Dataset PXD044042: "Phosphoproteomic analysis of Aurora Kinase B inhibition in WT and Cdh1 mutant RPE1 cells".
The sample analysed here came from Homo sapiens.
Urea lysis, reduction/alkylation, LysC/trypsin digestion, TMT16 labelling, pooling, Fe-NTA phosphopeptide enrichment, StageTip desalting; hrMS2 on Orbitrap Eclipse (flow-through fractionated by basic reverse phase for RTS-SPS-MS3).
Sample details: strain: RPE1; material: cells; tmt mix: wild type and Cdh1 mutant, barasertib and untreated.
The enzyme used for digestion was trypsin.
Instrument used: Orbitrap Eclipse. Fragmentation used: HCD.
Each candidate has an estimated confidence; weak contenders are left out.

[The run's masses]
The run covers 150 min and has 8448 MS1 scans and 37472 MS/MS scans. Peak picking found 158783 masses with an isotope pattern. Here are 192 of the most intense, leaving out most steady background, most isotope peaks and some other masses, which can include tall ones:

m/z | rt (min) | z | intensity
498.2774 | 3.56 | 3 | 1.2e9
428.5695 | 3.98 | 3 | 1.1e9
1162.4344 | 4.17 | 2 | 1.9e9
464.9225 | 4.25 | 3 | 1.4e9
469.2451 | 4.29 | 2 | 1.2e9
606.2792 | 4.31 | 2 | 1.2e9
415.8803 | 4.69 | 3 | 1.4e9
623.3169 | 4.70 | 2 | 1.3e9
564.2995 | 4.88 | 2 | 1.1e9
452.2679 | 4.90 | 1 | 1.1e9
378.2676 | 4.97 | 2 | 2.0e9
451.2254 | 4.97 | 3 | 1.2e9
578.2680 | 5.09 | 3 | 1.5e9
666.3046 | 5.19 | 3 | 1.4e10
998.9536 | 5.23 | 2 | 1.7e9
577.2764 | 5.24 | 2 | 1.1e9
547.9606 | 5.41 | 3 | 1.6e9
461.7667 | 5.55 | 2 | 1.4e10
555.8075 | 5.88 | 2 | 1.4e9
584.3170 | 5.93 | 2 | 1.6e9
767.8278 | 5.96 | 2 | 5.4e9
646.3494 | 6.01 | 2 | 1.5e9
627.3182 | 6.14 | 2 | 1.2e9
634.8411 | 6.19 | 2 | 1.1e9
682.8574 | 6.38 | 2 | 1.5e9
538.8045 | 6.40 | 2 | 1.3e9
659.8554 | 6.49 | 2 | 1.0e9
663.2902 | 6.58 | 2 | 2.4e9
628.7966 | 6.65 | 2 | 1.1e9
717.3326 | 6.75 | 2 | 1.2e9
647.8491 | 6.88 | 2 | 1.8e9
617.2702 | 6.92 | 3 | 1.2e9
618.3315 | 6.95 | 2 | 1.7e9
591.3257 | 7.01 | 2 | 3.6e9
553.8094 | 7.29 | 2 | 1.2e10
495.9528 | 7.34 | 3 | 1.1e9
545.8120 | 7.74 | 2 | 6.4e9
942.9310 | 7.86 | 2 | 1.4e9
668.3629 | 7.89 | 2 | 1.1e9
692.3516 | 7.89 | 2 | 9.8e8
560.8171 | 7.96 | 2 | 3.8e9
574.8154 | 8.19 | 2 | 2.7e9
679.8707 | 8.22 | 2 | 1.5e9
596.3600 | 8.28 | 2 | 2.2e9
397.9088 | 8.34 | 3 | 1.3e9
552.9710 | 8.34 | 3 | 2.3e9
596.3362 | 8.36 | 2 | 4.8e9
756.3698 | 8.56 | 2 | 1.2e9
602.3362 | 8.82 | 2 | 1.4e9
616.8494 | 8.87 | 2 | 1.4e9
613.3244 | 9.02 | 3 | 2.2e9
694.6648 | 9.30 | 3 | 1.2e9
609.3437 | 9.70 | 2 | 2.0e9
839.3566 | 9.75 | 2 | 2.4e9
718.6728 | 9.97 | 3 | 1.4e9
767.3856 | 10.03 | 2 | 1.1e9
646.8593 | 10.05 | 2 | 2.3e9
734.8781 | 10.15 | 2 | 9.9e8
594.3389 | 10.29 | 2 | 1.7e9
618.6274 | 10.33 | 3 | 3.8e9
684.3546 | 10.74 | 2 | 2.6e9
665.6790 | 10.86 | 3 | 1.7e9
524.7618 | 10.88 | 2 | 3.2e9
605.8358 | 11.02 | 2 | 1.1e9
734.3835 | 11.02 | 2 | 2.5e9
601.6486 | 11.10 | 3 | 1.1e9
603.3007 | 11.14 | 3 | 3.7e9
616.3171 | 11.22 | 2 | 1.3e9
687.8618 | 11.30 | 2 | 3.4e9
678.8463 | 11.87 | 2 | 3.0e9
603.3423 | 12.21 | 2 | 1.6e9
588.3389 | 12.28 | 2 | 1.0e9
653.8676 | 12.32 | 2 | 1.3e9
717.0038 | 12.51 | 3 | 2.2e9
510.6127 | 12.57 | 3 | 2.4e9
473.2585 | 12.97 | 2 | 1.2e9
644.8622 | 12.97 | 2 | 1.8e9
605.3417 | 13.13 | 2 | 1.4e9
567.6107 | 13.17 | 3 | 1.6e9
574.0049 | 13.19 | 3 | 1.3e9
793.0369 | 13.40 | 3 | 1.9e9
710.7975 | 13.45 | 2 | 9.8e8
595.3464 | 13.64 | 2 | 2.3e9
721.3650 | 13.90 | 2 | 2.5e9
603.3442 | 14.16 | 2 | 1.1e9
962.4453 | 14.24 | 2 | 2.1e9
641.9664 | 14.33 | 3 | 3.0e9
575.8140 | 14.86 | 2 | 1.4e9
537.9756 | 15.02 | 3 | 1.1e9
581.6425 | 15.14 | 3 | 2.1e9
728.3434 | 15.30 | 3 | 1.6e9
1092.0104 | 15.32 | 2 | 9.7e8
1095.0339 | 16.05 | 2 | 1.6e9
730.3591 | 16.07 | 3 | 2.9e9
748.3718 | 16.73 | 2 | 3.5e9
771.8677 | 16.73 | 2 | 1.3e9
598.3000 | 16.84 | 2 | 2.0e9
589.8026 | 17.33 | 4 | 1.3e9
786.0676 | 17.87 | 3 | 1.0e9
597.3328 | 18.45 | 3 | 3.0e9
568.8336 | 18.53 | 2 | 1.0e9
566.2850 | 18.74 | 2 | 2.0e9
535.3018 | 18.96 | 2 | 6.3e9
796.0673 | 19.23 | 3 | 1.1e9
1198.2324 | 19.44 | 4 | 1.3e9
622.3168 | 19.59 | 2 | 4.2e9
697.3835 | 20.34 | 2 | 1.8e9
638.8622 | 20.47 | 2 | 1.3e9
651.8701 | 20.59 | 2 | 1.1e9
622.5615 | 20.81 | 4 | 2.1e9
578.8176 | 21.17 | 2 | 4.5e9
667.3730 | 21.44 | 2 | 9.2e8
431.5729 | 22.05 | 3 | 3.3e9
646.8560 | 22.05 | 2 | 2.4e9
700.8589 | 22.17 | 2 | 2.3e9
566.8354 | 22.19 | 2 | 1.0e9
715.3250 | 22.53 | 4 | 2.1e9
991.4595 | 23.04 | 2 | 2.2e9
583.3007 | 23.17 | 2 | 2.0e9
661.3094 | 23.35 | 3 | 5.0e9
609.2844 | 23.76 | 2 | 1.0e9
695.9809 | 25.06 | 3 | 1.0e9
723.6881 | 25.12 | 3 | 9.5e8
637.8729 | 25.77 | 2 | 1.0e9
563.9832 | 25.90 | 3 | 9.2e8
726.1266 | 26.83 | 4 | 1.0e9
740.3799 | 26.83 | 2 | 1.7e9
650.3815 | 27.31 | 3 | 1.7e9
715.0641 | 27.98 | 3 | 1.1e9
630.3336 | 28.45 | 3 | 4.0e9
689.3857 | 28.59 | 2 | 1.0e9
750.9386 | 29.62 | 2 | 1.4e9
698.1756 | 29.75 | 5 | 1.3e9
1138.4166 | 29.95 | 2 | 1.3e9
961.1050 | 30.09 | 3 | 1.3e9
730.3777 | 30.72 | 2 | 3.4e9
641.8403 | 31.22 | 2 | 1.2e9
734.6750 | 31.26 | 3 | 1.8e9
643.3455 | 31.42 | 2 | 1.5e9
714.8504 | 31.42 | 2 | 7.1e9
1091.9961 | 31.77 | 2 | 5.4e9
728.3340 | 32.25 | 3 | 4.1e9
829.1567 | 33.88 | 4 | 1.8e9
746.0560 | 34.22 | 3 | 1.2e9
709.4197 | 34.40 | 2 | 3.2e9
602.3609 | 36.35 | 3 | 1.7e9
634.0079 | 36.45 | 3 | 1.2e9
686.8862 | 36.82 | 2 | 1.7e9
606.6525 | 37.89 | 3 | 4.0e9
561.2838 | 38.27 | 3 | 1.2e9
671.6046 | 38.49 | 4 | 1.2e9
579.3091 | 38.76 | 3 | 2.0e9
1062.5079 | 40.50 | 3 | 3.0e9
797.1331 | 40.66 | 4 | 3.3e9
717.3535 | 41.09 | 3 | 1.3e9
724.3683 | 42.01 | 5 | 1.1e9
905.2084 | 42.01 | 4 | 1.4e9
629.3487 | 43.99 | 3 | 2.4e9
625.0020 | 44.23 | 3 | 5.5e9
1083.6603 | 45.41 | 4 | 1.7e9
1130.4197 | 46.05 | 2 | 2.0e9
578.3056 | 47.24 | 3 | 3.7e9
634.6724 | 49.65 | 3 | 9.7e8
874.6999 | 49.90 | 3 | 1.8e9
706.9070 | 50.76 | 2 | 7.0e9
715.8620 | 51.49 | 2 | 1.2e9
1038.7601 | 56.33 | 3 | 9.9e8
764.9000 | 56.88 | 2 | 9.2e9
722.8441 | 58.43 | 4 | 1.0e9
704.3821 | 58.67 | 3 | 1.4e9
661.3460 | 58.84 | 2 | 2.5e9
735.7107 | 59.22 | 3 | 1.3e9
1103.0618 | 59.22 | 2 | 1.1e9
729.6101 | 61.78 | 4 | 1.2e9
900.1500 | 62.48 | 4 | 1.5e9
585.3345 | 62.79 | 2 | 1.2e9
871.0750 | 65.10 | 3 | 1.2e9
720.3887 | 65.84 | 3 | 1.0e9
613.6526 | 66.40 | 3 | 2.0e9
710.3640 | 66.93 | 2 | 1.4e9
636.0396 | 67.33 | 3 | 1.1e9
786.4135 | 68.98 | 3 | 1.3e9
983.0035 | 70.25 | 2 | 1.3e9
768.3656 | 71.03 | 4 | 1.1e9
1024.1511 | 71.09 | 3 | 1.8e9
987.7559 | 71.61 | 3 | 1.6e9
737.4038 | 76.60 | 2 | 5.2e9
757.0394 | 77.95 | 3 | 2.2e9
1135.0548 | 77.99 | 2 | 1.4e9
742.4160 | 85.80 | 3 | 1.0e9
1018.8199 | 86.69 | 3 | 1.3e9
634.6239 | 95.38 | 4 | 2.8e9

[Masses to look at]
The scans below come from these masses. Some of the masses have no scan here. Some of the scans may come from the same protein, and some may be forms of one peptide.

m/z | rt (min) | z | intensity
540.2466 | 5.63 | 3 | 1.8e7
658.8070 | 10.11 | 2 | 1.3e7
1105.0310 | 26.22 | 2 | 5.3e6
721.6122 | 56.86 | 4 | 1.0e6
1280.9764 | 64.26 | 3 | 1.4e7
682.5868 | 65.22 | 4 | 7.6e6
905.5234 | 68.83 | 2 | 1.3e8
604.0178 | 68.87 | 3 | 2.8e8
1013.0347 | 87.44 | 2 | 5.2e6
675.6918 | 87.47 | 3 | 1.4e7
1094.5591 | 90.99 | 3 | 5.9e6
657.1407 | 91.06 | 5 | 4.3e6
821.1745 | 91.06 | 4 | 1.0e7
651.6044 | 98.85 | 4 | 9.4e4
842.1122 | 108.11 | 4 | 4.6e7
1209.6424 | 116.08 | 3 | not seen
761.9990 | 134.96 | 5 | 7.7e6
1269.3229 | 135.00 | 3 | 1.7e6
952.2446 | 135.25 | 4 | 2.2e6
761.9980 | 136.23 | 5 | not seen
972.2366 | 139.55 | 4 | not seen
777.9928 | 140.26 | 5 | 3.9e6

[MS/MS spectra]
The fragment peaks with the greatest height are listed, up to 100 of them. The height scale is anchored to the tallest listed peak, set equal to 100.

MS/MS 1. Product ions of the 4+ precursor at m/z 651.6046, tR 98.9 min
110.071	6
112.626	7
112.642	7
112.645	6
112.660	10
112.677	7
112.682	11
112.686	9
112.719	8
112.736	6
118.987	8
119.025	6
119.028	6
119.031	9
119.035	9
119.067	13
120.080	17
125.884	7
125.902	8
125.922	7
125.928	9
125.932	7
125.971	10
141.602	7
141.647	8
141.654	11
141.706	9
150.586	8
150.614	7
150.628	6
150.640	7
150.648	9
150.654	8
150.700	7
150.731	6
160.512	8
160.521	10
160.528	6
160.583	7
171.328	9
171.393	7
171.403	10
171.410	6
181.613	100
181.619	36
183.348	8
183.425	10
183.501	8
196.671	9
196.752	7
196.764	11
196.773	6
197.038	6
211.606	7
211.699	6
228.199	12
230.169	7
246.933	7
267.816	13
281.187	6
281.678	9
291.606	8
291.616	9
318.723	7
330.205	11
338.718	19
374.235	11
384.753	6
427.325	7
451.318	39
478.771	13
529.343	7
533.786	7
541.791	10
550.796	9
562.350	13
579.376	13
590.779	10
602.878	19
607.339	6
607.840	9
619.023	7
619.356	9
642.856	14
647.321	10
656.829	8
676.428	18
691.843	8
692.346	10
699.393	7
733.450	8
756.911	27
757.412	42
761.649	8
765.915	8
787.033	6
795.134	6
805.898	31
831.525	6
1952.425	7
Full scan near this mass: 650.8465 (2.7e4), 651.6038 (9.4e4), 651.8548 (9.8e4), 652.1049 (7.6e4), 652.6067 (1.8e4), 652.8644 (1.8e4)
Ion assignments: -
Putative peptide: unassigned

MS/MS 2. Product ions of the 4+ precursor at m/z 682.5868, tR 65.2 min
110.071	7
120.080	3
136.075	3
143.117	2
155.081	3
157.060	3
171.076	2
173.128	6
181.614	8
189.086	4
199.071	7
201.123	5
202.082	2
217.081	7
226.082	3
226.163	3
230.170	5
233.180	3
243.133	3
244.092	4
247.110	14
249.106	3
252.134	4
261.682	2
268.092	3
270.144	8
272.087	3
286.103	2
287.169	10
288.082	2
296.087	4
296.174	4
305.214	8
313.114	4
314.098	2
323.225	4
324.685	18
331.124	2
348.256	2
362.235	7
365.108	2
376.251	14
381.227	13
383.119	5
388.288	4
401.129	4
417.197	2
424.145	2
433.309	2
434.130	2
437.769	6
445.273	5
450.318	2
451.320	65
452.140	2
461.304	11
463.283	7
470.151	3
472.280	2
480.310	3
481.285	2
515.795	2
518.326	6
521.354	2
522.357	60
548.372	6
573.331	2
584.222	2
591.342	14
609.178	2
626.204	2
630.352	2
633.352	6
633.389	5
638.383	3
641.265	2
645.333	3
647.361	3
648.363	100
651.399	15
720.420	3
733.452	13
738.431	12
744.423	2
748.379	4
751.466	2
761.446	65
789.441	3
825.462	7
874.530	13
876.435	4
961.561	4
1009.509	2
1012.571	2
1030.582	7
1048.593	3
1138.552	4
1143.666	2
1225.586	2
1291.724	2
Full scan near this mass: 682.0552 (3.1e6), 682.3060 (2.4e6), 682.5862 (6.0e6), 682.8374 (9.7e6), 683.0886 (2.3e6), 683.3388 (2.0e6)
Ion assignments: 451.320 -> y1 | 226.163 -> y1^2 | 522.357 -> y2 | 261.682 -> y2^2 | 651.399 -> y3 | 738.431 -> y4 | 825.462 -> y5 | 376.251 -> b1 | 463.283 -> b2 | 591.342 -> b3 | 648.363 -> b4 | 761.446 -> b5 | 874.530 -> b6 | 961.561 -> b7 | 1048.593 -> b8 | 433.309 -> y1-H2O | 633.389 -> y3-H2O | 720.420 -> y4-H2O | 1009.509 -> y7-H3PO4 | 1138.552 -> y8-H3PO4 | 1225.586 -> y9-H3PO4 | 445.273 -> b2-H2O | 573.331 -> b3-H2O | 630.352 -> b4-H2O | 744.423 -> b5-NH3 | 1030.582 -> b8-H2O | 1143.666 -> b9-H2O | 348.256 -> a1 | 733.452 -> a5 | 173.128 -> int LS-CO | 189.086 -> int SE-CO | 199.071 -> int SE-H2O | 201.123 -> int LS | 202.082 -> int NS | 217.081 -> int SE | 226.082 -> int EN-H2O | 243.133 -> int IE | 244.092 -> int EN | 313.114 -> int ENS-H2O | 331.124 -> int ENS | 417.197 -> int SSIE | 305.214 -> tag ion
Putative peptide: (+304.21)-ASQGLLSSIENSES(+79.97)DSSEAK(+304.21)
Confidence: 50%
Lower-ranked matches: (+304.21)-ASQGLLSSIENS(+79.97)ESDSSEAK(+304.21) (30%); (+304.21)-ASQGLLSS(+79.97)IENSESDSSEAK(+304.21) (15%)
The doubt is over which residue is modified.

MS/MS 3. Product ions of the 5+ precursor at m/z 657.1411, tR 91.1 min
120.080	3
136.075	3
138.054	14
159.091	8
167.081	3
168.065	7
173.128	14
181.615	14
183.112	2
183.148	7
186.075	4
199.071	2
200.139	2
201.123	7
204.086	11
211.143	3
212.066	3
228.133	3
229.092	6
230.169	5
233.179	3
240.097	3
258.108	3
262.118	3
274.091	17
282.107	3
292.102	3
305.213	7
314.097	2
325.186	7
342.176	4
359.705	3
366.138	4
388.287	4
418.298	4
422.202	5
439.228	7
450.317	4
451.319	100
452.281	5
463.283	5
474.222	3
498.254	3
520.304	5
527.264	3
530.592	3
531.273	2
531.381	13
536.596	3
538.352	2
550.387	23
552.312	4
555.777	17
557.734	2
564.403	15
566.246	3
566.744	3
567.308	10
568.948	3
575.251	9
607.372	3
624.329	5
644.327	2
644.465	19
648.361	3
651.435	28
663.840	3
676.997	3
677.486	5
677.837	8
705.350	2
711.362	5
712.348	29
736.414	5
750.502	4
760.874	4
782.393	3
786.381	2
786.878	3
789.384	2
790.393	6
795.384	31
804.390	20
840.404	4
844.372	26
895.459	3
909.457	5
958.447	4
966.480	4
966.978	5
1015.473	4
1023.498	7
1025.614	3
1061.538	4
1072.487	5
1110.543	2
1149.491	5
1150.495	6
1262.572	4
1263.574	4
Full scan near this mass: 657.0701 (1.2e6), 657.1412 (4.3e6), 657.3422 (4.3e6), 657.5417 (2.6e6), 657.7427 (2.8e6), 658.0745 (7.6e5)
Ion assignments: 451.319 -> y1 | 550.387 -> y2 | 651.435 -> y3 | 750.502 -> y4 | 1025.614 -> y7 | 452.281 -> b1 | 567.308 -> b2 | 624.329 -> b3 | 711.362 -> b4 | 840.404 -> b5 | 1110.543 -> b7 | 555.777 -> b7^2 | 677.837 -> b9^2 | 958.447 -> b14^2 | 1015.473 -> b15^2 | 1072.487 -> b16^2 | 712.348 -> b10-H3PO4^2 | 760.874 -> b11-H3PO4^2 | 804.390 -> b12-H3PO4^2 | 844.372 -> b12-H2O^2 | 909.457 -> b14-H3PO4^2 | 966.480 -> b15-H3PO4^2 | 1023.498 -> b16-H3PO4^2 | 173.128 -> int IS-CO | 183.112 -> int IS-H2O | 183.148 -> int PL-CO | 200.139 -> int LN-CO | 201.123 -> int IS | 211.143 -> int PL | 228.133 -> int LN | 229.092 -> int NN | 325.186 -> int PLN | 342.176 -> int LNN | 439.228 -> int PLNN | 552.312 -> int PLNNI | 120.080 -> immonium F | 305.213 -> tag ion | 966.978 -> b15-H3PO4^2 iso1
Putative peptide: (+304.21)-FDGSENRPFS(+79.97)PSPLNNISSTVTVK(+304.21)
Confidence: 98%

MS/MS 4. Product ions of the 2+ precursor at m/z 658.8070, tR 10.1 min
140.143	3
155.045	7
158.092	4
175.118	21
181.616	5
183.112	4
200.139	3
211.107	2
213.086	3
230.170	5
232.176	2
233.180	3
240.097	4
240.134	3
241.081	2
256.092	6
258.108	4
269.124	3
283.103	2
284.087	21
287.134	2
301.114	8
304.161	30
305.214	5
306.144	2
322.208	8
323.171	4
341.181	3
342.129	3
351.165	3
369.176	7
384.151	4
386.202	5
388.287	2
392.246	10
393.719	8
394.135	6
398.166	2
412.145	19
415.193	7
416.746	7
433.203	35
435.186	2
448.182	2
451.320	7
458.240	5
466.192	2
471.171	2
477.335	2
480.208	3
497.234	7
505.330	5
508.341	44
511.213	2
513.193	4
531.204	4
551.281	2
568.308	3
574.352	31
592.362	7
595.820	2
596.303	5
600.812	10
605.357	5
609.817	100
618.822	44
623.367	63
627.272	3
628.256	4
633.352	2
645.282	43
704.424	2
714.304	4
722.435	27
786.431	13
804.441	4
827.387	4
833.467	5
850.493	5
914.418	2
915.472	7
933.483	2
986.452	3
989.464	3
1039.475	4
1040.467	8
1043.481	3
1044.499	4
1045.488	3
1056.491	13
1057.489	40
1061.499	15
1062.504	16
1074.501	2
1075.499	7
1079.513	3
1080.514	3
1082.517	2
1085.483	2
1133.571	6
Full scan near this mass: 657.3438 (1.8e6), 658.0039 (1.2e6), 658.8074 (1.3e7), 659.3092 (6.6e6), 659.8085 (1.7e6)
Ion assignments: 175.118 -> y1 | 304.161 -> y2 | 433.203 -> y3 | 645.282 -> y5 | 392.246 -> b1 | 505.330 -> b2 | 158.092 -> y1-NH3 | 287.134 -> y2-NH3 | 415.193 -> y3-H2O | 531.204 -> y4-NH3 | 627.272 -> y5-H2O | 628.256 -> y5-NH3 | 714.304 -> y6-H3PO4 | 827.387 -> y7-H3PO4 | 574.352 -> b3-H3PO4 | 786.431 -> b5-H3PO4 | 915.472 -> b6-H3PO4 | 477.335 -> a2 | 609.817 -> parent-H3PO4^2 | 342.129 -> int PDE | 471.171 -> int PDEE | 305.214 -> tag ion
Putative peptide: (+304.21)-SLS(+79.97)PDEER
Confidence: 99%

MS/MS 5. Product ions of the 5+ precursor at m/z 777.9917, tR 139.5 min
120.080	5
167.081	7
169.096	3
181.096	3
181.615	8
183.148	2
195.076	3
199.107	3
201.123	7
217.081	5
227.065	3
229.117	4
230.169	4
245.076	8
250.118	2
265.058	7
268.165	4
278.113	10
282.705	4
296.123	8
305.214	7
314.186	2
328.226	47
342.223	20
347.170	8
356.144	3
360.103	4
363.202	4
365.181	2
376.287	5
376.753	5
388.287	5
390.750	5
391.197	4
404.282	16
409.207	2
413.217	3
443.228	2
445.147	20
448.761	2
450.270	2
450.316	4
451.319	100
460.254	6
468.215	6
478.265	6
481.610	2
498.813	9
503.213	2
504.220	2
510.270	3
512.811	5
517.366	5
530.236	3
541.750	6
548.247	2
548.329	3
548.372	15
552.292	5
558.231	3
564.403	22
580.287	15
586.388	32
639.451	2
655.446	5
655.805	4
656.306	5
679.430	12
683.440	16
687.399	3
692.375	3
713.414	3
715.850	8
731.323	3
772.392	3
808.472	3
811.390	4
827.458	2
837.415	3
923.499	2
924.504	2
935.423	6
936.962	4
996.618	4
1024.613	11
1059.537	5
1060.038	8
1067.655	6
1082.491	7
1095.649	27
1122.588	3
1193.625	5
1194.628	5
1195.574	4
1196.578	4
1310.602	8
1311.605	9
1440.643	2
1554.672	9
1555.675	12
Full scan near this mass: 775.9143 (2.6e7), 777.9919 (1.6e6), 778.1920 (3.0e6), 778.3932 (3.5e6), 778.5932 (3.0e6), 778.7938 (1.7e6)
Ion assignments: 451.319 -> y1 | 564.403 -> y2 | 282.705 -> y2^2 | 679.430 -> y3 | 808.472 -> y4 | 923.499 -> y5 | 1059.537 -> y15^2 | 404.282 -> b1 | 517.366 -> b2 | 1122.588 -> b7 | 1193.625 -> b8 | 586.388 -> b3-H3PO4 | 683.440 -> b4-H3PO4 | 1024.613 -> b7-H3PO4 | 1095.649 -> b8-H3PO4 | 376.287 -> a1 | 356.144 -> int PEE | 360.103 -> int DED | 413.217 -> int PPFA | 443.228 -> int PPTF | 503.213 -> int PEEF | 510.270 -> int PPPFA | 580.287 -> int PPTFH | 731.323 -> int PEEFLD | 120.080 -> immonium F | 305.214 -> tag ion | 924.504 -> y5 iso1 | 1060.038 -> y15^2 iso1 | 1194.628 -> b8 iso1
Putative peptide: (+304.21)-VIS(+79.97)PPPFAPS(+79.97)PTLPPTFHPEEFLDEDLK(+304.21)
Confidence: 80%
Lower-ranked matches: (+304.21)-VIS(+79.97)PPPFAPSPT(+79.97)LPPTFHPEEFLDEDLK(+304.21) (10%)
The doubt is over which residue is modified.

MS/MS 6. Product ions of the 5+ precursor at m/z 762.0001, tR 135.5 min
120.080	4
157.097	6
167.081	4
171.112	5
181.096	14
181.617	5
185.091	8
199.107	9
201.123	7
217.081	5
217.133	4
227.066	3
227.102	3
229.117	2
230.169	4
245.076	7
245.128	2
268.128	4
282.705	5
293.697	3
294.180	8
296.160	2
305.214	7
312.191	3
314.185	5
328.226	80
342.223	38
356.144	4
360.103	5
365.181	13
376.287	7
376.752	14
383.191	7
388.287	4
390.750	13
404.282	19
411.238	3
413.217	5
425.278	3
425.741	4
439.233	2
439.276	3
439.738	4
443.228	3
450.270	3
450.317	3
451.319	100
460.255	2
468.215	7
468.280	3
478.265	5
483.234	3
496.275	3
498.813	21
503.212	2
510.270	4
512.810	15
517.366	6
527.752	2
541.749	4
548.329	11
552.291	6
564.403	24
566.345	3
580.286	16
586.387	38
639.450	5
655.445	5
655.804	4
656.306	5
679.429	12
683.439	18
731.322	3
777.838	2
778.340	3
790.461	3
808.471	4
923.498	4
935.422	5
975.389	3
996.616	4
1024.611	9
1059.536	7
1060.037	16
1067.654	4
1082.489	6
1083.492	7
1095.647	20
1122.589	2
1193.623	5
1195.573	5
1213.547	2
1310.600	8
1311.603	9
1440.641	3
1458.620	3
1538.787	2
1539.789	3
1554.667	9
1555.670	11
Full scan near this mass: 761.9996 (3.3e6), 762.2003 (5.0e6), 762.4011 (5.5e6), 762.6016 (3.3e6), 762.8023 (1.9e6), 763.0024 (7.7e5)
Ion assignments: 451.319 -> y1 | 564.403 -> y2 | 282.705 -> y2^2 | 679.429 -> y3 | 808.471 -> y4 | 923.498 -> y5 | 1538.787 -> y10 | 1059.536 -> y15^2 | 404.282 -> b1 | 517.366 -> b2 | 1122.589 -> b7 | 1193.623 -> b8 | 790.461 -> y4-H2O | 586.387 -> b3-H3PO4 | 683.439 -> b4-H3PO4 | 1024.611 -> b7-H3PO4 | 1095.647 -> b8-H3PO4 | 376.287 -> a1 | 294.180 -> int PTL-H2O | 296.160 -> int PPT | 312.191 -> int PTL | 356.144 -> int PEE | 360.103 -> int DED | 383.191 -> int PSPT | 413.217 -> int PPFA | 439.233 -> int PPPF | 443.228 -> int PPTF | 483.234 -> int PTFH | 496.275 -> int PSPTL | 503.212 -> int PEEF | 510.270 -> int PPPFA | 580.286 -> int PPTFH | 731.322 -> int PEEFLD | 120.080 -> immonium F | 305.214 -> tag ion | 1060.037 -> y15^2 iso1 | 1539.789 -> y10 iso1
Putative peptide: (+304.21)-VIS(+79.97)PPPFAPSPTLPPTFHPEEFLDEDLK(+304.21)
Confidence: 90%

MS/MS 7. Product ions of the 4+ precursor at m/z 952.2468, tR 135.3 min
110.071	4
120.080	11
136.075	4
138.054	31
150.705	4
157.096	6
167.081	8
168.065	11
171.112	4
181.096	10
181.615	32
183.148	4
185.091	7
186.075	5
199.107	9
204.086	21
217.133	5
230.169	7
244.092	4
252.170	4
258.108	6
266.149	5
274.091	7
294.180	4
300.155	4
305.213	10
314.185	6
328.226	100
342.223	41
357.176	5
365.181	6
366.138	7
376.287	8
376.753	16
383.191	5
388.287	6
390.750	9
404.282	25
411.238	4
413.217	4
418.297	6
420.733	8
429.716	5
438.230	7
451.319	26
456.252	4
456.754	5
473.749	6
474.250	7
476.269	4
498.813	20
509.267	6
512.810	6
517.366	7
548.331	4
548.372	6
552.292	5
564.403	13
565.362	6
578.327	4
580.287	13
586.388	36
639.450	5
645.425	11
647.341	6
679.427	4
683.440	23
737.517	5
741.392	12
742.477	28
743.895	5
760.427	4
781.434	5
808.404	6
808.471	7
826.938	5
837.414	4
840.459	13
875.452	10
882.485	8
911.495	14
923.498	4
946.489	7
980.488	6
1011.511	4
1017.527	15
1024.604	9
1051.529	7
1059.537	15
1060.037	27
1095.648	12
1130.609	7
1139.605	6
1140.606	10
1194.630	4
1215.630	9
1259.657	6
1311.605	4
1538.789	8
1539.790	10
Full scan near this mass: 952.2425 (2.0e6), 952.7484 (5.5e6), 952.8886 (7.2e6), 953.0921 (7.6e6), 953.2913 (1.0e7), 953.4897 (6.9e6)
Same neutral mass as scan 6, in a different charge state and at about the same time. Recurring here: scan 6's b2, y1, y2, y3, y4, y5, y10 and y15^2.
Ion assignments: 451.319 -> y1 | 564.403 -> y2 | 679.427 -> y3 | 808.471 -> y4 | 923.498 -> y5 | 1538.789 -> y10 | 1059.537 -> y15^2 | 404.282 -> b1 | 517.366 -> b2 | 586.388 -> b3-H3PO4 | 683.440 -> b4-H3PO4 | 1024.604 -> b7-H3PO4 | 1095.648 -> b8-H3PO4 | 376.287 -> a1 | 383.191 -> int PSPT | 413.217 -> int PPFA | 580.287 -> int PPTFH | 110.071 -> immonium H | 120.080 -> immonium F | 305.213 -> tag ion | 1060.037 -> y15^2 iso1 | 1539.790 -> y10 iso1
Putative peptide: (+304.21)-VIS(+79.97)PPPFAPSPTLPPTFHPEEFLDEDLK(+304.21)
Confidence: 90%

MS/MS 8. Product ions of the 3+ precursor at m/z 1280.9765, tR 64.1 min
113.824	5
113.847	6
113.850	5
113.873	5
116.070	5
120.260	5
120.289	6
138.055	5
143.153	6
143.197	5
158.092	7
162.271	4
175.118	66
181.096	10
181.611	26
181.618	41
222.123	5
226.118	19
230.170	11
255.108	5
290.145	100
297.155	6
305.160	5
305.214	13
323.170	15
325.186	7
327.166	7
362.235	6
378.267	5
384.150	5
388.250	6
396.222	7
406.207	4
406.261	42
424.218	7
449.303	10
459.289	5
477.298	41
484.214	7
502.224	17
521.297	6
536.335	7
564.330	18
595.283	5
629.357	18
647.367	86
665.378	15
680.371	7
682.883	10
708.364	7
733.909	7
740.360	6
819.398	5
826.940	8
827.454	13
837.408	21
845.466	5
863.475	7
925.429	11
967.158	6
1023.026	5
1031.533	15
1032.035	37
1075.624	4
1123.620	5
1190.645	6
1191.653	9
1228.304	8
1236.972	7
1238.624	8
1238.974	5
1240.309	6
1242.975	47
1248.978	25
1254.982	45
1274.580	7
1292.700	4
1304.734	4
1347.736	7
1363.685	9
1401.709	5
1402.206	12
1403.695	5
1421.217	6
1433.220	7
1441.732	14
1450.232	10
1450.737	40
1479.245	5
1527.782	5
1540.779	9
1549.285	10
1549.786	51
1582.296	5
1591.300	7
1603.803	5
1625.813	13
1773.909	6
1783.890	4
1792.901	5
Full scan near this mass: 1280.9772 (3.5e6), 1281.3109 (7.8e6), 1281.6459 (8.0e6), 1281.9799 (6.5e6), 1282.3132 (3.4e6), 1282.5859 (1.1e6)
Ion assignments: 175.118 -> y1 | 290.145 -> y2 | 502.224 -> y4 | 682.883 -> y12^2 | 1031.533 -> y19^2 | 406.261 -> b1 | 477.298 -> b2 | 564.330 -> b3 | 665.378 -> b4 | 158.092 -> y1-NH3 | 484.214 -> y4-H2O | 740.360 -> y6-NH3 | 1347.736 -> y12-NH3 | 1023.026 -> y19-NH3^2 | 459.289 -> b2-H2O | 647.367 -> b4-H2O | 845.466 -> b6-H3PO4 | 925.429 -> b6-H2O | 378.267 -> a1 | 449.303 -> a2 | 536.335 -> a3 | 297.155 -> int PQA | 323.170 -> int PPQ | 325.186 -> int PQV | 327.166 -> int PQT | 396.222 -> int PQVA | 424.218 -> int PPQT | 305.214 -> tag ion
Putative peptide: (+304.21)-TASTPT(+79.97)PPQTGGGLEPQANGETPQVAVIVRPDDR
Confidence: 60%
Lower-ranked matches: (+304.21)-TASTPTPPQT(+79.97)GGGLEPQANGETPQVAVIVRPDDR (20%)
The doubt is over which residue is modified.

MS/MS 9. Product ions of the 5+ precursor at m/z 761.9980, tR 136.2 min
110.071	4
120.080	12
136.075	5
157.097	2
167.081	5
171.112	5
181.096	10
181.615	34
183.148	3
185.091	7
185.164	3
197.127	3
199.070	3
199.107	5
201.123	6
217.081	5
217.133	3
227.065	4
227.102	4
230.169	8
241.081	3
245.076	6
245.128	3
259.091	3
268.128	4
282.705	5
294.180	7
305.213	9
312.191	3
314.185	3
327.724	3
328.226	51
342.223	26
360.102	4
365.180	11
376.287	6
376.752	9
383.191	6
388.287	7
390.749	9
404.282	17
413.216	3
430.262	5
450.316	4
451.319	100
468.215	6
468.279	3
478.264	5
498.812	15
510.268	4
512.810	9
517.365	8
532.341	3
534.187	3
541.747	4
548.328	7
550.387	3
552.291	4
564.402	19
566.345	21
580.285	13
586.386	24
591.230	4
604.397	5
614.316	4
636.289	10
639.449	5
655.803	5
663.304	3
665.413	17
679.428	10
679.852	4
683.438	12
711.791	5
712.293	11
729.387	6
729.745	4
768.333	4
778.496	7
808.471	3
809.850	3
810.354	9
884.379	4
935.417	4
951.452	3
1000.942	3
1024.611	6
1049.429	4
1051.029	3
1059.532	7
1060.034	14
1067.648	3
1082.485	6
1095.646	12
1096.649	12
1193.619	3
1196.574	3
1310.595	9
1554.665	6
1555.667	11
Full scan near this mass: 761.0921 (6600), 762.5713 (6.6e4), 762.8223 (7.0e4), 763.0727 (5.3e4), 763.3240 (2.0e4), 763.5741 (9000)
The same neutral mass as scan 7, in a different charge state. Recurring here: scan 7's b1, b2, y1, y2, y3, y4 and y15^2.
Ion assignments: 451.319 -> y1 | 564.402 -> y2 | 282.705 -> y2^2 | 679.428 -> y3 | 808.471 -> y4 | 1059.532 -> y15^2 | 404.282 -> b1 | 517.365 -> b2 | 1193.619 -> b8 | 1051.029 -> y15-NH3^2 | 586.386 -> b3-H3PO4 | 683.438 -> b4-H3PO4 | 1024.611 -> b7-H3PO4 | 1095.646 -> b8-H3PO4 | 376.287 -> a1 | 294.180 -> int PTL-H2O | 312.191 -> int PTL | 360.102 -> int DED | 383.191 -> int PSPT | 413.216 -> int PPFA | 510.268 -> int PPPFA | 580.285 -> int PPTFH | 110.071 -> immonium H | 120.080 -> immonium F | 305.213 -> tag ion | 1060.034 -> y15^2 iso1 | 1096.649 -> b8-H3PO4 iso1
Putative peptide: (+304.21)-VIS(+79.97)PPPFAPSPTLPPTFHPEEFLDEDLK(+304.21)
Confidence: 90%

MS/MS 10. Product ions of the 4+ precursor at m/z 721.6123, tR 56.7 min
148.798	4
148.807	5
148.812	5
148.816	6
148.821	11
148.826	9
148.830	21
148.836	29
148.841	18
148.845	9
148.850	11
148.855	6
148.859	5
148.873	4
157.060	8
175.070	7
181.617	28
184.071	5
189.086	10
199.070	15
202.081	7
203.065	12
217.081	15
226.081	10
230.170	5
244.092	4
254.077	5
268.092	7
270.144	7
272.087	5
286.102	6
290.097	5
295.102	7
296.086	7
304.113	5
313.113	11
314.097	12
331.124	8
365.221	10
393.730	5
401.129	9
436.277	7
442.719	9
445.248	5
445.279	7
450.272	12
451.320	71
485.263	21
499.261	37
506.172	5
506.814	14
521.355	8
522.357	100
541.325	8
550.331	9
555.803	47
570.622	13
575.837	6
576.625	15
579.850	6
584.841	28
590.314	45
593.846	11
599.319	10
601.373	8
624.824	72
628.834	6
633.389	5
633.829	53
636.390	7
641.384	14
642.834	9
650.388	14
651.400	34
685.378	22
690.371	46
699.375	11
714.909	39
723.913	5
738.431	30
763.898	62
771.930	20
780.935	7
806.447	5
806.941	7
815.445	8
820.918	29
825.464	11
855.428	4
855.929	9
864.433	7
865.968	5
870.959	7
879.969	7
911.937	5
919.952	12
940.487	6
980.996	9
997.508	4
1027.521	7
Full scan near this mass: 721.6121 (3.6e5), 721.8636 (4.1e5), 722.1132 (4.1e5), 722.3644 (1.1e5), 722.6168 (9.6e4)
Ion assignments: 451.320 -> y1 | 522.357 -> y2 | 651.400 -> y3 | 738.431 -> y4 | 825.464 -> y5 | 940.487 -> y6 | 1027.521 -> y7 | 442.719 -> b5^2 | 997.508 -> b6 | 499.261 -> b6^2 | 555.803 -> b7^2 | 599.319 -> b8^2 | 642.834 -> b9^2 | 699.375 -> b10^2 | 763.898 -> b11^2 | 820.918 -> b12^2 | 864.433 -> b13^2 | 633.389 -> y3-H2O | 601.373 -> b3-H3PO4 | 365.221 -> b4-H3PO4^2 | 393.730 -> b5-H3PO4^2 | 450.272 -> b6-H3PO4^2 | 506.814 -> b7-H3PO4^2 | 550.331 -> b8-H3PO4^2 | 590.314 -> b8-H2O^2 | 593.846 -> b9-H3PO4^2 | 633.829 -> b9-H2O^2 | 650.388 -> b10-H3PO4^2 | 690.371 -> b10-H2O^2 | 714.909 -> b11-H3PO4^2 | 771.930 -> b12-H3PO4^2 | 815.445 -> b13-H3PO4^2 | 855.428 -> b13-H2O^2 | 855.929 -> b13-NH3^2 | 879.969 -> b14-H3PO4^2 | 919.952 -> b14-H2O^2 | 980.996 -> b16-H3PO4^2 | 157.060 -> int SS-H2O | 175.070 -> int SS | 184.071 -> int NS-H2O | 189.086 -> int SE-CO | 199.070 -> int SE-H2O | 202.081 -> int NS | 203.065 -> int SD | 217.081 -> int SE | 226.081 -> int EN-H2O | 244.092 -> int EN | 272.087 -> int SDS-H2O | 286.102 -> int SES-H2O | 290.097 -> int SDS | 304.113 -> int SES | 313.113 -> int ENS-H2O | 331.124 -> int ENS
Putative peptide: (+304.21)-RAS(+79.97)QGLLSSIENSESDSSEAK(+304.21)
Confidence: 99%

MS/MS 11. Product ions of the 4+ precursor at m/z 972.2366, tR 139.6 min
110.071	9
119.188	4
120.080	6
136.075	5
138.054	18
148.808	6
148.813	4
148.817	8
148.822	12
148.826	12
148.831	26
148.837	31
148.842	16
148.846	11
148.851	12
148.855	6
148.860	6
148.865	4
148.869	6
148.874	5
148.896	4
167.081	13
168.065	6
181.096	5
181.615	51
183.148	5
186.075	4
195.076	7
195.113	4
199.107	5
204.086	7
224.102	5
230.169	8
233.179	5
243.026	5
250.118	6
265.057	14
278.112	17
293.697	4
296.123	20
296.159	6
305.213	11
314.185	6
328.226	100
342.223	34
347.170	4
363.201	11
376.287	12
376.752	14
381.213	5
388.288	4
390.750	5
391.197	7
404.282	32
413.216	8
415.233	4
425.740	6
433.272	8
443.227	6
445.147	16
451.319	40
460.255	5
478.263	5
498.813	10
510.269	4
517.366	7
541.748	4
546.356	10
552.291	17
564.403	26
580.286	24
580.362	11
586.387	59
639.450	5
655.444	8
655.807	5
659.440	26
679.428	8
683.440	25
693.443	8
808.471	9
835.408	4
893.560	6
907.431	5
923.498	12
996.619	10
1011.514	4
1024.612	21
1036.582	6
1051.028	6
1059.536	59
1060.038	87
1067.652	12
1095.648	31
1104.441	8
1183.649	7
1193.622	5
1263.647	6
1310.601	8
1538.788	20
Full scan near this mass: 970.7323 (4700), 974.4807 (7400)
Relative to scan 6, the neutral mass is about 79.95 Da heavier. Shared peaks include that scan's b8, y1, y2, y3, y4, y5, y10 and y15^2.
Ion assignments: 451.319 -> y1 | 564.403 -> y2 | 679.428 -> y3 | 808.471 -> y4 | 923.498 -> y5 | 1036.582 -> y6 | 1183.649 -> y7 | 1538.788 -> y10 | 1059.536 -> y15^2 | 404.282 -> b1 | 517.366 -> b2 | 1193.622 -> b8 | 1051.028 -> y15-NH3^2 | 586.387 -> b3-H3PO4 | 683.440 -> b4-H3PO4 | 1024.612 -> b7-H3PO4 | 1095.648 -> b8-H3PO4 | 376.287 -> a1 | 296.159 -> int PPT | 413.216 -> int PPFA | 443.227 -> int PPTF | 510.269 -> int PPPFA | 580.286 -> int PPTFH | 110.071 -> immonium H | 120.080 -> immonium F | 305.213 -> tag ion | 1060.038 -> y15^2 iso1
Putative peptide: (+304.21)-VIS(+79.97)PPPFAPS(+79.97)PTLPPTFHPEEFLDEDLK(+304.21)
Confidence: 90%
Lower-ranked matches: (+304.21)-VIS(+79.97)PPPFAPSPT(+79.97)LPPTFHPEEFLDEDLK(+304.21) (10%)
The doubt is over which residue is modified.

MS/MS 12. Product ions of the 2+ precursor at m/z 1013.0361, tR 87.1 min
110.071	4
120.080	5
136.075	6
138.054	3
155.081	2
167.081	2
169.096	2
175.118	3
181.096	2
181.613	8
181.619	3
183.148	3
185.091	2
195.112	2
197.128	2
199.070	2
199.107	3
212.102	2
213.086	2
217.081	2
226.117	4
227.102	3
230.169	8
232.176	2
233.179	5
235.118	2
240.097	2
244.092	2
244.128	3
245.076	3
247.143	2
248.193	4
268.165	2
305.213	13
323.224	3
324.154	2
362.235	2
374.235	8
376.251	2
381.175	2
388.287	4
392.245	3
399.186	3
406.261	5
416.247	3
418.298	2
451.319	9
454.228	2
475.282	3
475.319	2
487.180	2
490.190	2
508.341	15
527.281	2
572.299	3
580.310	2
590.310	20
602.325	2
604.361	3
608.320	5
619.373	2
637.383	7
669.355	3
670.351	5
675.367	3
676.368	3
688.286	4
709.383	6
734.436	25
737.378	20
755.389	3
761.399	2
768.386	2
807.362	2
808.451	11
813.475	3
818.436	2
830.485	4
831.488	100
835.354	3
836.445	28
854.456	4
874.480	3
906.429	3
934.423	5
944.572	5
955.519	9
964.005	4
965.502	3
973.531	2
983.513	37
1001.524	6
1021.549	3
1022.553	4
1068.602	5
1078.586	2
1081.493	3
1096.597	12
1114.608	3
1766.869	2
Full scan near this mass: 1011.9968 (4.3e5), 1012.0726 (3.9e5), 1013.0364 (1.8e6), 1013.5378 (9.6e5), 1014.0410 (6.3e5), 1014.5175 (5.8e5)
Ion assignments: 451.319 -> y1 | 508.341 -> y2 | 637.383 -> y3 | 734.436 -> y4 | 831.488 -> y5 | 944.572 -> y6 | 392.245 -> b1 | 688.286 -> b3 | 835.354 -> b4 | 934.423 -> b5 | 1081.493 -> b6 | 619.373 -> y3-H2O | 813.475 -> y5-H2O | 475.282 -> b2-H3PO4 | 590.310 -> b3-H3PO4 | 737.378 -> b4-H3PO4 | 836.445 -> b5-H3PO4 | 983.513 -> b6-H3PO4 | 1096.597 -> b7-H3PO4 | 807.362 -> a4 | 906.429 -> a5 | 195.112 -> int PP | 199.107 -> int PE-CO | 227.102 -> int PE | 247.143 -> int FV | 324.154 -> int PPE | 381.175 -> int PPEG | 120.080 -> immonium F | 305.213 -> tag ion
Putative peptide: (+304.21)-ST(+79.97)DFVFIPPEGK(+304.21)
Confidence: 75%
Lower-ranked matches: (+304.21)-S(+79.97)TDFVFIPPEGK(+304.21) (20%)
The doubt is over which residue is modified.

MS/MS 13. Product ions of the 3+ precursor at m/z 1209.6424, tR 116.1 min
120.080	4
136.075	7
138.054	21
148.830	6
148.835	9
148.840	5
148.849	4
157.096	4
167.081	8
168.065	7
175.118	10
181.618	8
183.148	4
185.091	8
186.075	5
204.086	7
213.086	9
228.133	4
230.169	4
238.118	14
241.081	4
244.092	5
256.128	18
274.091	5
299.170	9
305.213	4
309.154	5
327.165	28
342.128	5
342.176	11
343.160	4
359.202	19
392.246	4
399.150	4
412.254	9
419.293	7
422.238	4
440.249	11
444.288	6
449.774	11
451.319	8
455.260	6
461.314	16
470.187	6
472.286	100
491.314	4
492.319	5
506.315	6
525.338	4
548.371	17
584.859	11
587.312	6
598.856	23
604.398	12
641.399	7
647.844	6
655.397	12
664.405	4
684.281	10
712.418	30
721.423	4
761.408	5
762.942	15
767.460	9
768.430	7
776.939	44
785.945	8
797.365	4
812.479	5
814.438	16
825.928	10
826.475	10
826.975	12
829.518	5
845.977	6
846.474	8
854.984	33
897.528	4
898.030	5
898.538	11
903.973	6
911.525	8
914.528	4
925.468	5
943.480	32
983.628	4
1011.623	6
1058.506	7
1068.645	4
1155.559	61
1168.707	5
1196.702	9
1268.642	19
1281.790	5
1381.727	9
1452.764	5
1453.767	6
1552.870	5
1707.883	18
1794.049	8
Ion assignments: 175.118 -> y1 | 359.202 -> y3 | 472.286 -> y4 | 587.312 -> y5 | 814.438 -> y8 | 943.480 -> y9 | 1058.506 -> y10 | 1155.559 -> y11 | 1268.642 -> y12 | 1381.727 -> y13 | 1452.764 -> y14 | 1707.883 -> y17 | 461.314 -> b1 | 829.518 -> b5 | 647.844 -> b9^2 | 761.408 -> b11^2 | 825.928 -> b12^2 | 903.973 -> b14^2 | 342.176 -> y3-NH3 | 455.260 -> y4-NH3 | 228.133 -> y4-NH3^2 | 925.468 -> y9-H2O | 898.538 -> b6-H3PO4 | 449.774 -> b6-H3PO4^2 | 1011.623 -> b7-H3PO4 | 506.315 -> b7-H3PO4^2 | 1068.645 -> b8-H3PO4 | 1196.702 -> b9-H3PO4 | 598.856 -> b9-H3PO4^2 | 655.397 -> b10-H3PO4^2 | 712.418 -> b11-H3PO4^2 | 1552.870 -> b12-H3PO4 | 776.939 -> b12-H3PO4^2 | 826.475 -> b13-H3PO4^2 | 854.984 -> b14-H3PO4^2 | 911.525 -> b15-H3PO4^2 | 157.096 -> int VG | 167.081 -> int PS-H2O | 185.091 -> int PS | 213.086 -> int PD | 238.118 -> int PSA-H2O | 244.092 -> int NE | 256.128 -> int PSA | 299.170 -> int LGQ | 327.165 -> int PSAA | 342.128 -> int PDE | 343.160 -> int NEV | 399.150 -> int PDEG | 412.254 -> int LGQL | 440.249 -> int PSAAI | 470.187 -> int PDEGA | 305.213 -> tag ion | 826.975 -> b13-H3PO4^2 iso1 | 1453.767 -> y14 iso1
Putative peptide: (+304.21)-RPLSAS(+79.97)LGQLNEVGLPSAAILPDEGAVDLPSR
Confidence: 98%

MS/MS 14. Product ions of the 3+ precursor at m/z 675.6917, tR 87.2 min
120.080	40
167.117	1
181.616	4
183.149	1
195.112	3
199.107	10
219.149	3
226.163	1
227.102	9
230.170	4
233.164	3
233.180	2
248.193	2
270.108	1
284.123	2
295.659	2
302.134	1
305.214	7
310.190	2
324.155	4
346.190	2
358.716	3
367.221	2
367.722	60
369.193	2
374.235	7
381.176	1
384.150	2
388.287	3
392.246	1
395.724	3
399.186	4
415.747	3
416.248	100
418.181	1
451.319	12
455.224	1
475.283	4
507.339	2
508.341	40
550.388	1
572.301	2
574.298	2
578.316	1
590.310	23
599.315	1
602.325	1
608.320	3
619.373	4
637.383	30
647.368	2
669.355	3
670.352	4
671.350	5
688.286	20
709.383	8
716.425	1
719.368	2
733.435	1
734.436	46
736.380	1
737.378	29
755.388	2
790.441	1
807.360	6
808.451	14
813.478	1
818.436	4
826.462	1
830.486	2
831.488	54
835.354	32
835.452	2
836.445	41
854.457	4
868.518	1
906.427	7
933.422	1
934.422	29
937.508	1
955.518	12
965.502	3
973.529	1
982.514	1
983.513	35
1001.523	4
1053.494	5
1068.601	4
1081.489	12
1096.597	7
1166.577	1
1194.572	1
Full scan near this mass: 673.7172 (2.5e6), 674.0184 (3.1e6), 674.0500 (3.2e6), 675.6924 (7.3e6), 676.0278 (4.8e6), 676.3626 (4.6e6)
Ion assignments: 451.319 -> y1 | 226.163 -> y1^2 | 508.341 -> y2 | 637.383 -> y3 | 734.436 -> y4 | 367.722 -> y4^2 | 831.488 -> y5 | 416.248 -> y5^2 | 392.246 -> b1 | 688.286 -> b3 | 835.354 -> b4 | 934.422 -> b5 | 1081.489 -> b6 | 1194.572 -> b7 | 619.373 -> y3-H2O | 310.190 -> y3-H2O^2 | 716.425 -> y4-H2O | 358.716 -> y4-H2O^2 | 813.478 -> y5-H2O | 475.283 -> b2-H3PO4 | 590.310 -> b3-H3PO4 | 737.378 -> b4-H3PO4 | 836.445 -> b5-H3PO4 | 983.513 -> b6-H3PO4 | 1096.597 -> b7-H3PO4 | 807.360 -> a4 | 906.427 -> a5 | 1053.494 -> a6 | 1166.577 -> a7 | 167.117 -> int PP-CO | 195.112 -> int PP | 199.107 -> int PE-CO | 227.102 -> int PE | 284.123 -> int PEG | 324.155 -> int PPE | 381.176 -> int PPEG | 120.080 -> immonium F | 305.214 -> tag ion
Putative peptide: (+304.21)-ST(+79.97)DFVFIPPEGK(+304.21)
Confidence: 85%
Lower-ranked matches: (+304.21)-S(+79.97)TDFVFIPPEGK(+304.21) (10%)
The doubt is over which residue is modified.

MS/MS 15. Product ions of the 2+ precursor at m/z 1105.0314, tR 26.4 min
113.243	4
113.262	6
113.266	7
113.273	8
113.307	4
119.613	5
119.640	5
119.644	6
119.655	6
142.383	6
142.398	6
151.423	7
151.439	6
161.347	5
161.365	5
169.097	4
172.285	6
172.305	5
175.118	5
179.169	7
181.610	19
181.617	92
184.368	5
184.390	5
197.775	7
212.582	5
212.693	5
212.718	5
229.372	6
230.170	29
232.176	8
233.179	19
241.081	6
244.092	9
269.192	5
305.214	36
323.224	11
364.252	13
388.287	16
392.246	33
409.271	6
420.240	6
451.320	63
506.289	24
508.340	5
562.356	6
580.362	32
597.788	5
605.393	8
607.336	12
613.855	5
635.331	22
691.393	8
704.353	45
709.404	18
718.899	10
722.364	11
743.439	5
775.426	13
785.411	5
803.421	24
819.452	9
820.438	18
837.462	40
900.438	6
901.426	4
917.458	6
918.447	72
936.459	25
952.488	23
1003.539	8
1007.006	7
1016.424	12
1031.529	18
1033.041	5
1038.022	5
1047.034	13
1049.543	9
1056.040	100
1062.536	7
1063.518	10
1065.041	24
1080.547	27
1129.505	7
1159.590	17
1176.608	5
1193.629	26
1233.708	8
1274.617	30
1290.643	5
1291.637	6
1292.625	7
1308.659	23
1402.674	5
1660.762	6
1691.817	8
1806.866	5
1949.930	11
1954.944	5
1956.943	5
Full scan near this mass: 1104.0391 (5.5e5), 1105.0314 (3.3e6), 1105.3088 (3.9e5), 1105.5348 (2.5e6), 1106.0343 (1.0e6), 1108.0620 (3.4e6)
Ion assignments: 451.320 -> y1 | 580.362 -> y2 | 709.404 -> y3 | 837.462 -> y4 | 952.488 -> y5 | 1080.547 -> y6 | 1193.629 -> y7 | 1308.659 -> y8 | 392.246 -> b1 | 506.289 -> b2 | 635.331 -> b3 | 1016.424 -> b6 | 1129.505 -> b7 | 562.356 -> y2-H2O | 691.393 -> y3-H2O | 819.452 -> y4-H2O | 820.438 -> y4-NH3 | 1062.536 -> y6-H2O | 1063.518 -> y6-NH3 | 1176.608 -> y7-NH3 | 1290.643 -> y8-H2O | 1291.637 -> y8-NH3 | 704.353 -> b4-H3PO4 | 803.421 -> b5-H3PO4 | 918.447 -> b6-H3PO4 | 1031.529 -> b7-H3PO4 | 1159.590 -> b8-H3PO4 | 1274.617 -> b9-H3PO4 | 1402.674 -> b10-H3PO4 | 1660.762 -> b12-H3PO4 | 364.252 -> a1 | 607.336 -> a3 | 1056.040 -> parent-H3PO4^2 | 244.092 -> int NE | 305.214 -> tag ion
Putative peptide: (+304.21)-SNES(+79.97)VDIQDQEEK(+304.21)
Confidence: 99%

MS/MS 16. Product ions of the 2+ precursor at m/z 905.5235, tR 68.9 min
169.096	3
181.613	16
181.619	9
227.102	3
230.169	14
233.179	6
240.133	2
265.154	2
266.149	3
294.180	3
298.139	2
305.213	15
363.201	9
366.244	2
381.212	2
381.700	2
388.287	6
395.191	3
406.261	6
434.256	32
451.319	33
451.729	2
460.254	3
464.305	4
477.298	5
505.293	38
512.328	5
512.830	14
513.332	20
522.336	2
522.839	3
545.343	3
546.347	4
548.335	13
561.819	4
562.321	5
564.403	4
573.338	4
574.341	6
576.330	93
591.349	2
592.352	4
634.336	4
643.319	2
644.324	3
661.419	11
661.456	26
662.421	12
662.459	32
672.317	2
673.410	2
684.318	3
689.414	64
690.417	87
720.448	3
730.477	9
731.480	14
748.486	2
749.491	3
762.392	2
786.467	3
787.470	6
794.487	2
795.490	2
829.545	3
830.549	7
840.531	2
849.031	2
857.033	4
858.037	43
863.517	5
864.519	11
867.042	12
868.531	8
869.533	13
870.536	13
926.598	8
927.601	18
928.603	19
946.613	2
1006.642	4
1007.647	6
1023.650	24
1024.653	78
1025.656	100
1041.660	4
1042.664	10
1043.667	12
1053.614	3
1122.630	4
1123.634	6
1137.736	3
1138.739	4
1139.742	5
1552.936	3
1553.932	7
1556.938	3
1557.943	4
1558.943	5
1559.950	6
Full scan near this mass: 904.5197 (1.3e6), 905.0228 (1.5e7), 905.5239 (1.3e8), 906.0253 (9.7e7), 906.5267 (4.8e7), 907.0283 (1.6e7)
Ion assignments: 451.319 -> y1 | 564.403 -> y2 | 661.456 -> y3 | 434.256 -> b1 | 505.293 -> b2 | 576.330 -> b3 | 689.414 -> b4 | 786.467 -> b5 | 730.477 -> y4-H3PO4 | 829.545 -> y5-H3PO4 | 926.598 -> y6-H3PO4 | 1023.650 -> y7-H3PO4 | 512.328 -> y7-H3PO4^2 | 406.261 -> a1 | 477.298 -> a2 | 548.335 -> a3 | 661.419 -> a4 | 294.180 -> int PPV | 305.213 -> tag ion
Putative peptide: (+304.21)-EAALPPVS(+79.97)PLK(+304.21)
Confidence: 99%

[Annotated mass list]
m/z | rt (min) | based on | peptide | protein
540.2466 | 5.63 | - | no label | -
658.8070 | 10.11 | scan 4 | (+304.21)-SLS(+79.97)PDEER | RIF1
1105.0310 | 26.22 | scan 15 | (+304.21)-SNES(+79.97)VDIQDQEEK(+304.21) | RIF1
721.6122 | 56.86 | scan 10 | (+304.21)-RAS(+79.97)QGLLSSIENSESDSSEAK(+304.21) | RIF1
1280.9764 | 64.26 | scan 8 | (+304.21)-TASTPT(+79.97)PPQTGGGLEPQANGETPQVAVIVRPDDR (site uncertain) | EIF4G1
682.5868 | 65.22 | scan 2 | (+304.21)-ASQGLLSSIENSES(+79.97)DSSEAK(+304.21) (site uncertain) | RIF1
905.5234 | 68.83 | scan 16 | (+304.21)-EAALPPVS(+79.97)PLK(+304.21) | EIF4G1
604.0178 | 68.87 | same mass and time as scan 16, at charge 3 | (+304.21)-EAALPPVS(+79.97)PLK(+304.21) | EIF4G1
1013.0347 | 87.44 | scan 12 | (+304.21)-ST(+79.97)DFVFIPPEGK(+304.21) (site uncertain) | RIF1
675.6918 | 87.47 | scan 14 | (+304.21)-ST(+79.97)DFVFIPPEGK(+304.21) (site uncertain) | RIF1
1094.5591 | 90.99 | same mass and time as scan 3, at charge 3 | (+304.21)-FDGSENRPFS(+79.97)PSPLNNISSTVTVK(+304.21) | RIF1
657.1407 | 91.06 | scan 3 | (+304.21)-FDGSENRPFS(+79.97)PSPLNNISSTVTVK(+304.21) | RIF1
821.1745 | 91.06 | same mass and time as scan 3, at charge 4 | (+304.21)-FDGSENRPFS(+79.97)PSPLNNISSTVTVK(+304.21) | RIF1
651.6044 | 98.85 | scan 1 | no label | -
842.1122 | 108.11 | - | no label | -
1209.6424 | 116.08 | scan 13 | (+304.21)-RPLSAS(+79.97)LGQLNEVGLPSAAILPDEGAVDLPSR | RC3H1
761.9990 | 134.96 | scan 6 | (+304.21)-VIS(+79.97)PPPFAPSPTLPPTFHPEEFLDEDLK(+304.21) | RC3H1
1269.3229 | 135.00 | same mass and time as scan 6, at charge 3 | (+304.21)-VIS(+79.97)PPPFAPSPTLPPTFHPEEFLDEDLK(+304.21) | RC3H1
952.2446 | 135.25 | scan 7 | (+304.21)-VIS(+79.97)PPPFAPSPTLPPTFHPEEFLDEDLK(+304.21) | RC3H1
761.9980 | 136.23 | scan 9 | (+304.21)-VIS(+79.97)PPPFAPSPTLPPTFHPEEFLDEDLK(+304.21) | RC3H1
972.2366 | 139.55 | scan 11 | (+304.21)-VIS(+79.97)PPPFAPS(+79.97)PTLPPTFHPEEFLDEDLK(+304.21) (site uncertain) | RC3H1
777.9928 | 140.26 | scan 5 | (+304.21)-VIS(+79.97)PPPFAPS(+79.97)PTLPPTFHPEEFLDEDLK(+304.21) (site uncertain) | RC3H1

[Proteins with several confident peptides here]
- Scans 2, 3, 4, 10, 12, 14 and 15: 6 peptides of Telomere-associated protein RIF1 (RIF1, Q5UIP0). These scans cover residues 1046-1057, 1227-1250, 1540-1560, 1576-1588 and 2391-2398 of its 2472 residues.
- Scans 5, 6, 7, 9, 11 and 13: 2 peptides of Roquin-1 (RC3H1, Q5TC82). These scans cover residues 457-488 and 770-797 of its 1133 residues.
- Scans 8 and 16: 2 peptides of Eukaryotic translation initiation factor 4 gamma 1 (EIF4G1, Q04637). These scans cover residues 202-235 and 1224-1234 of its 1599 residues.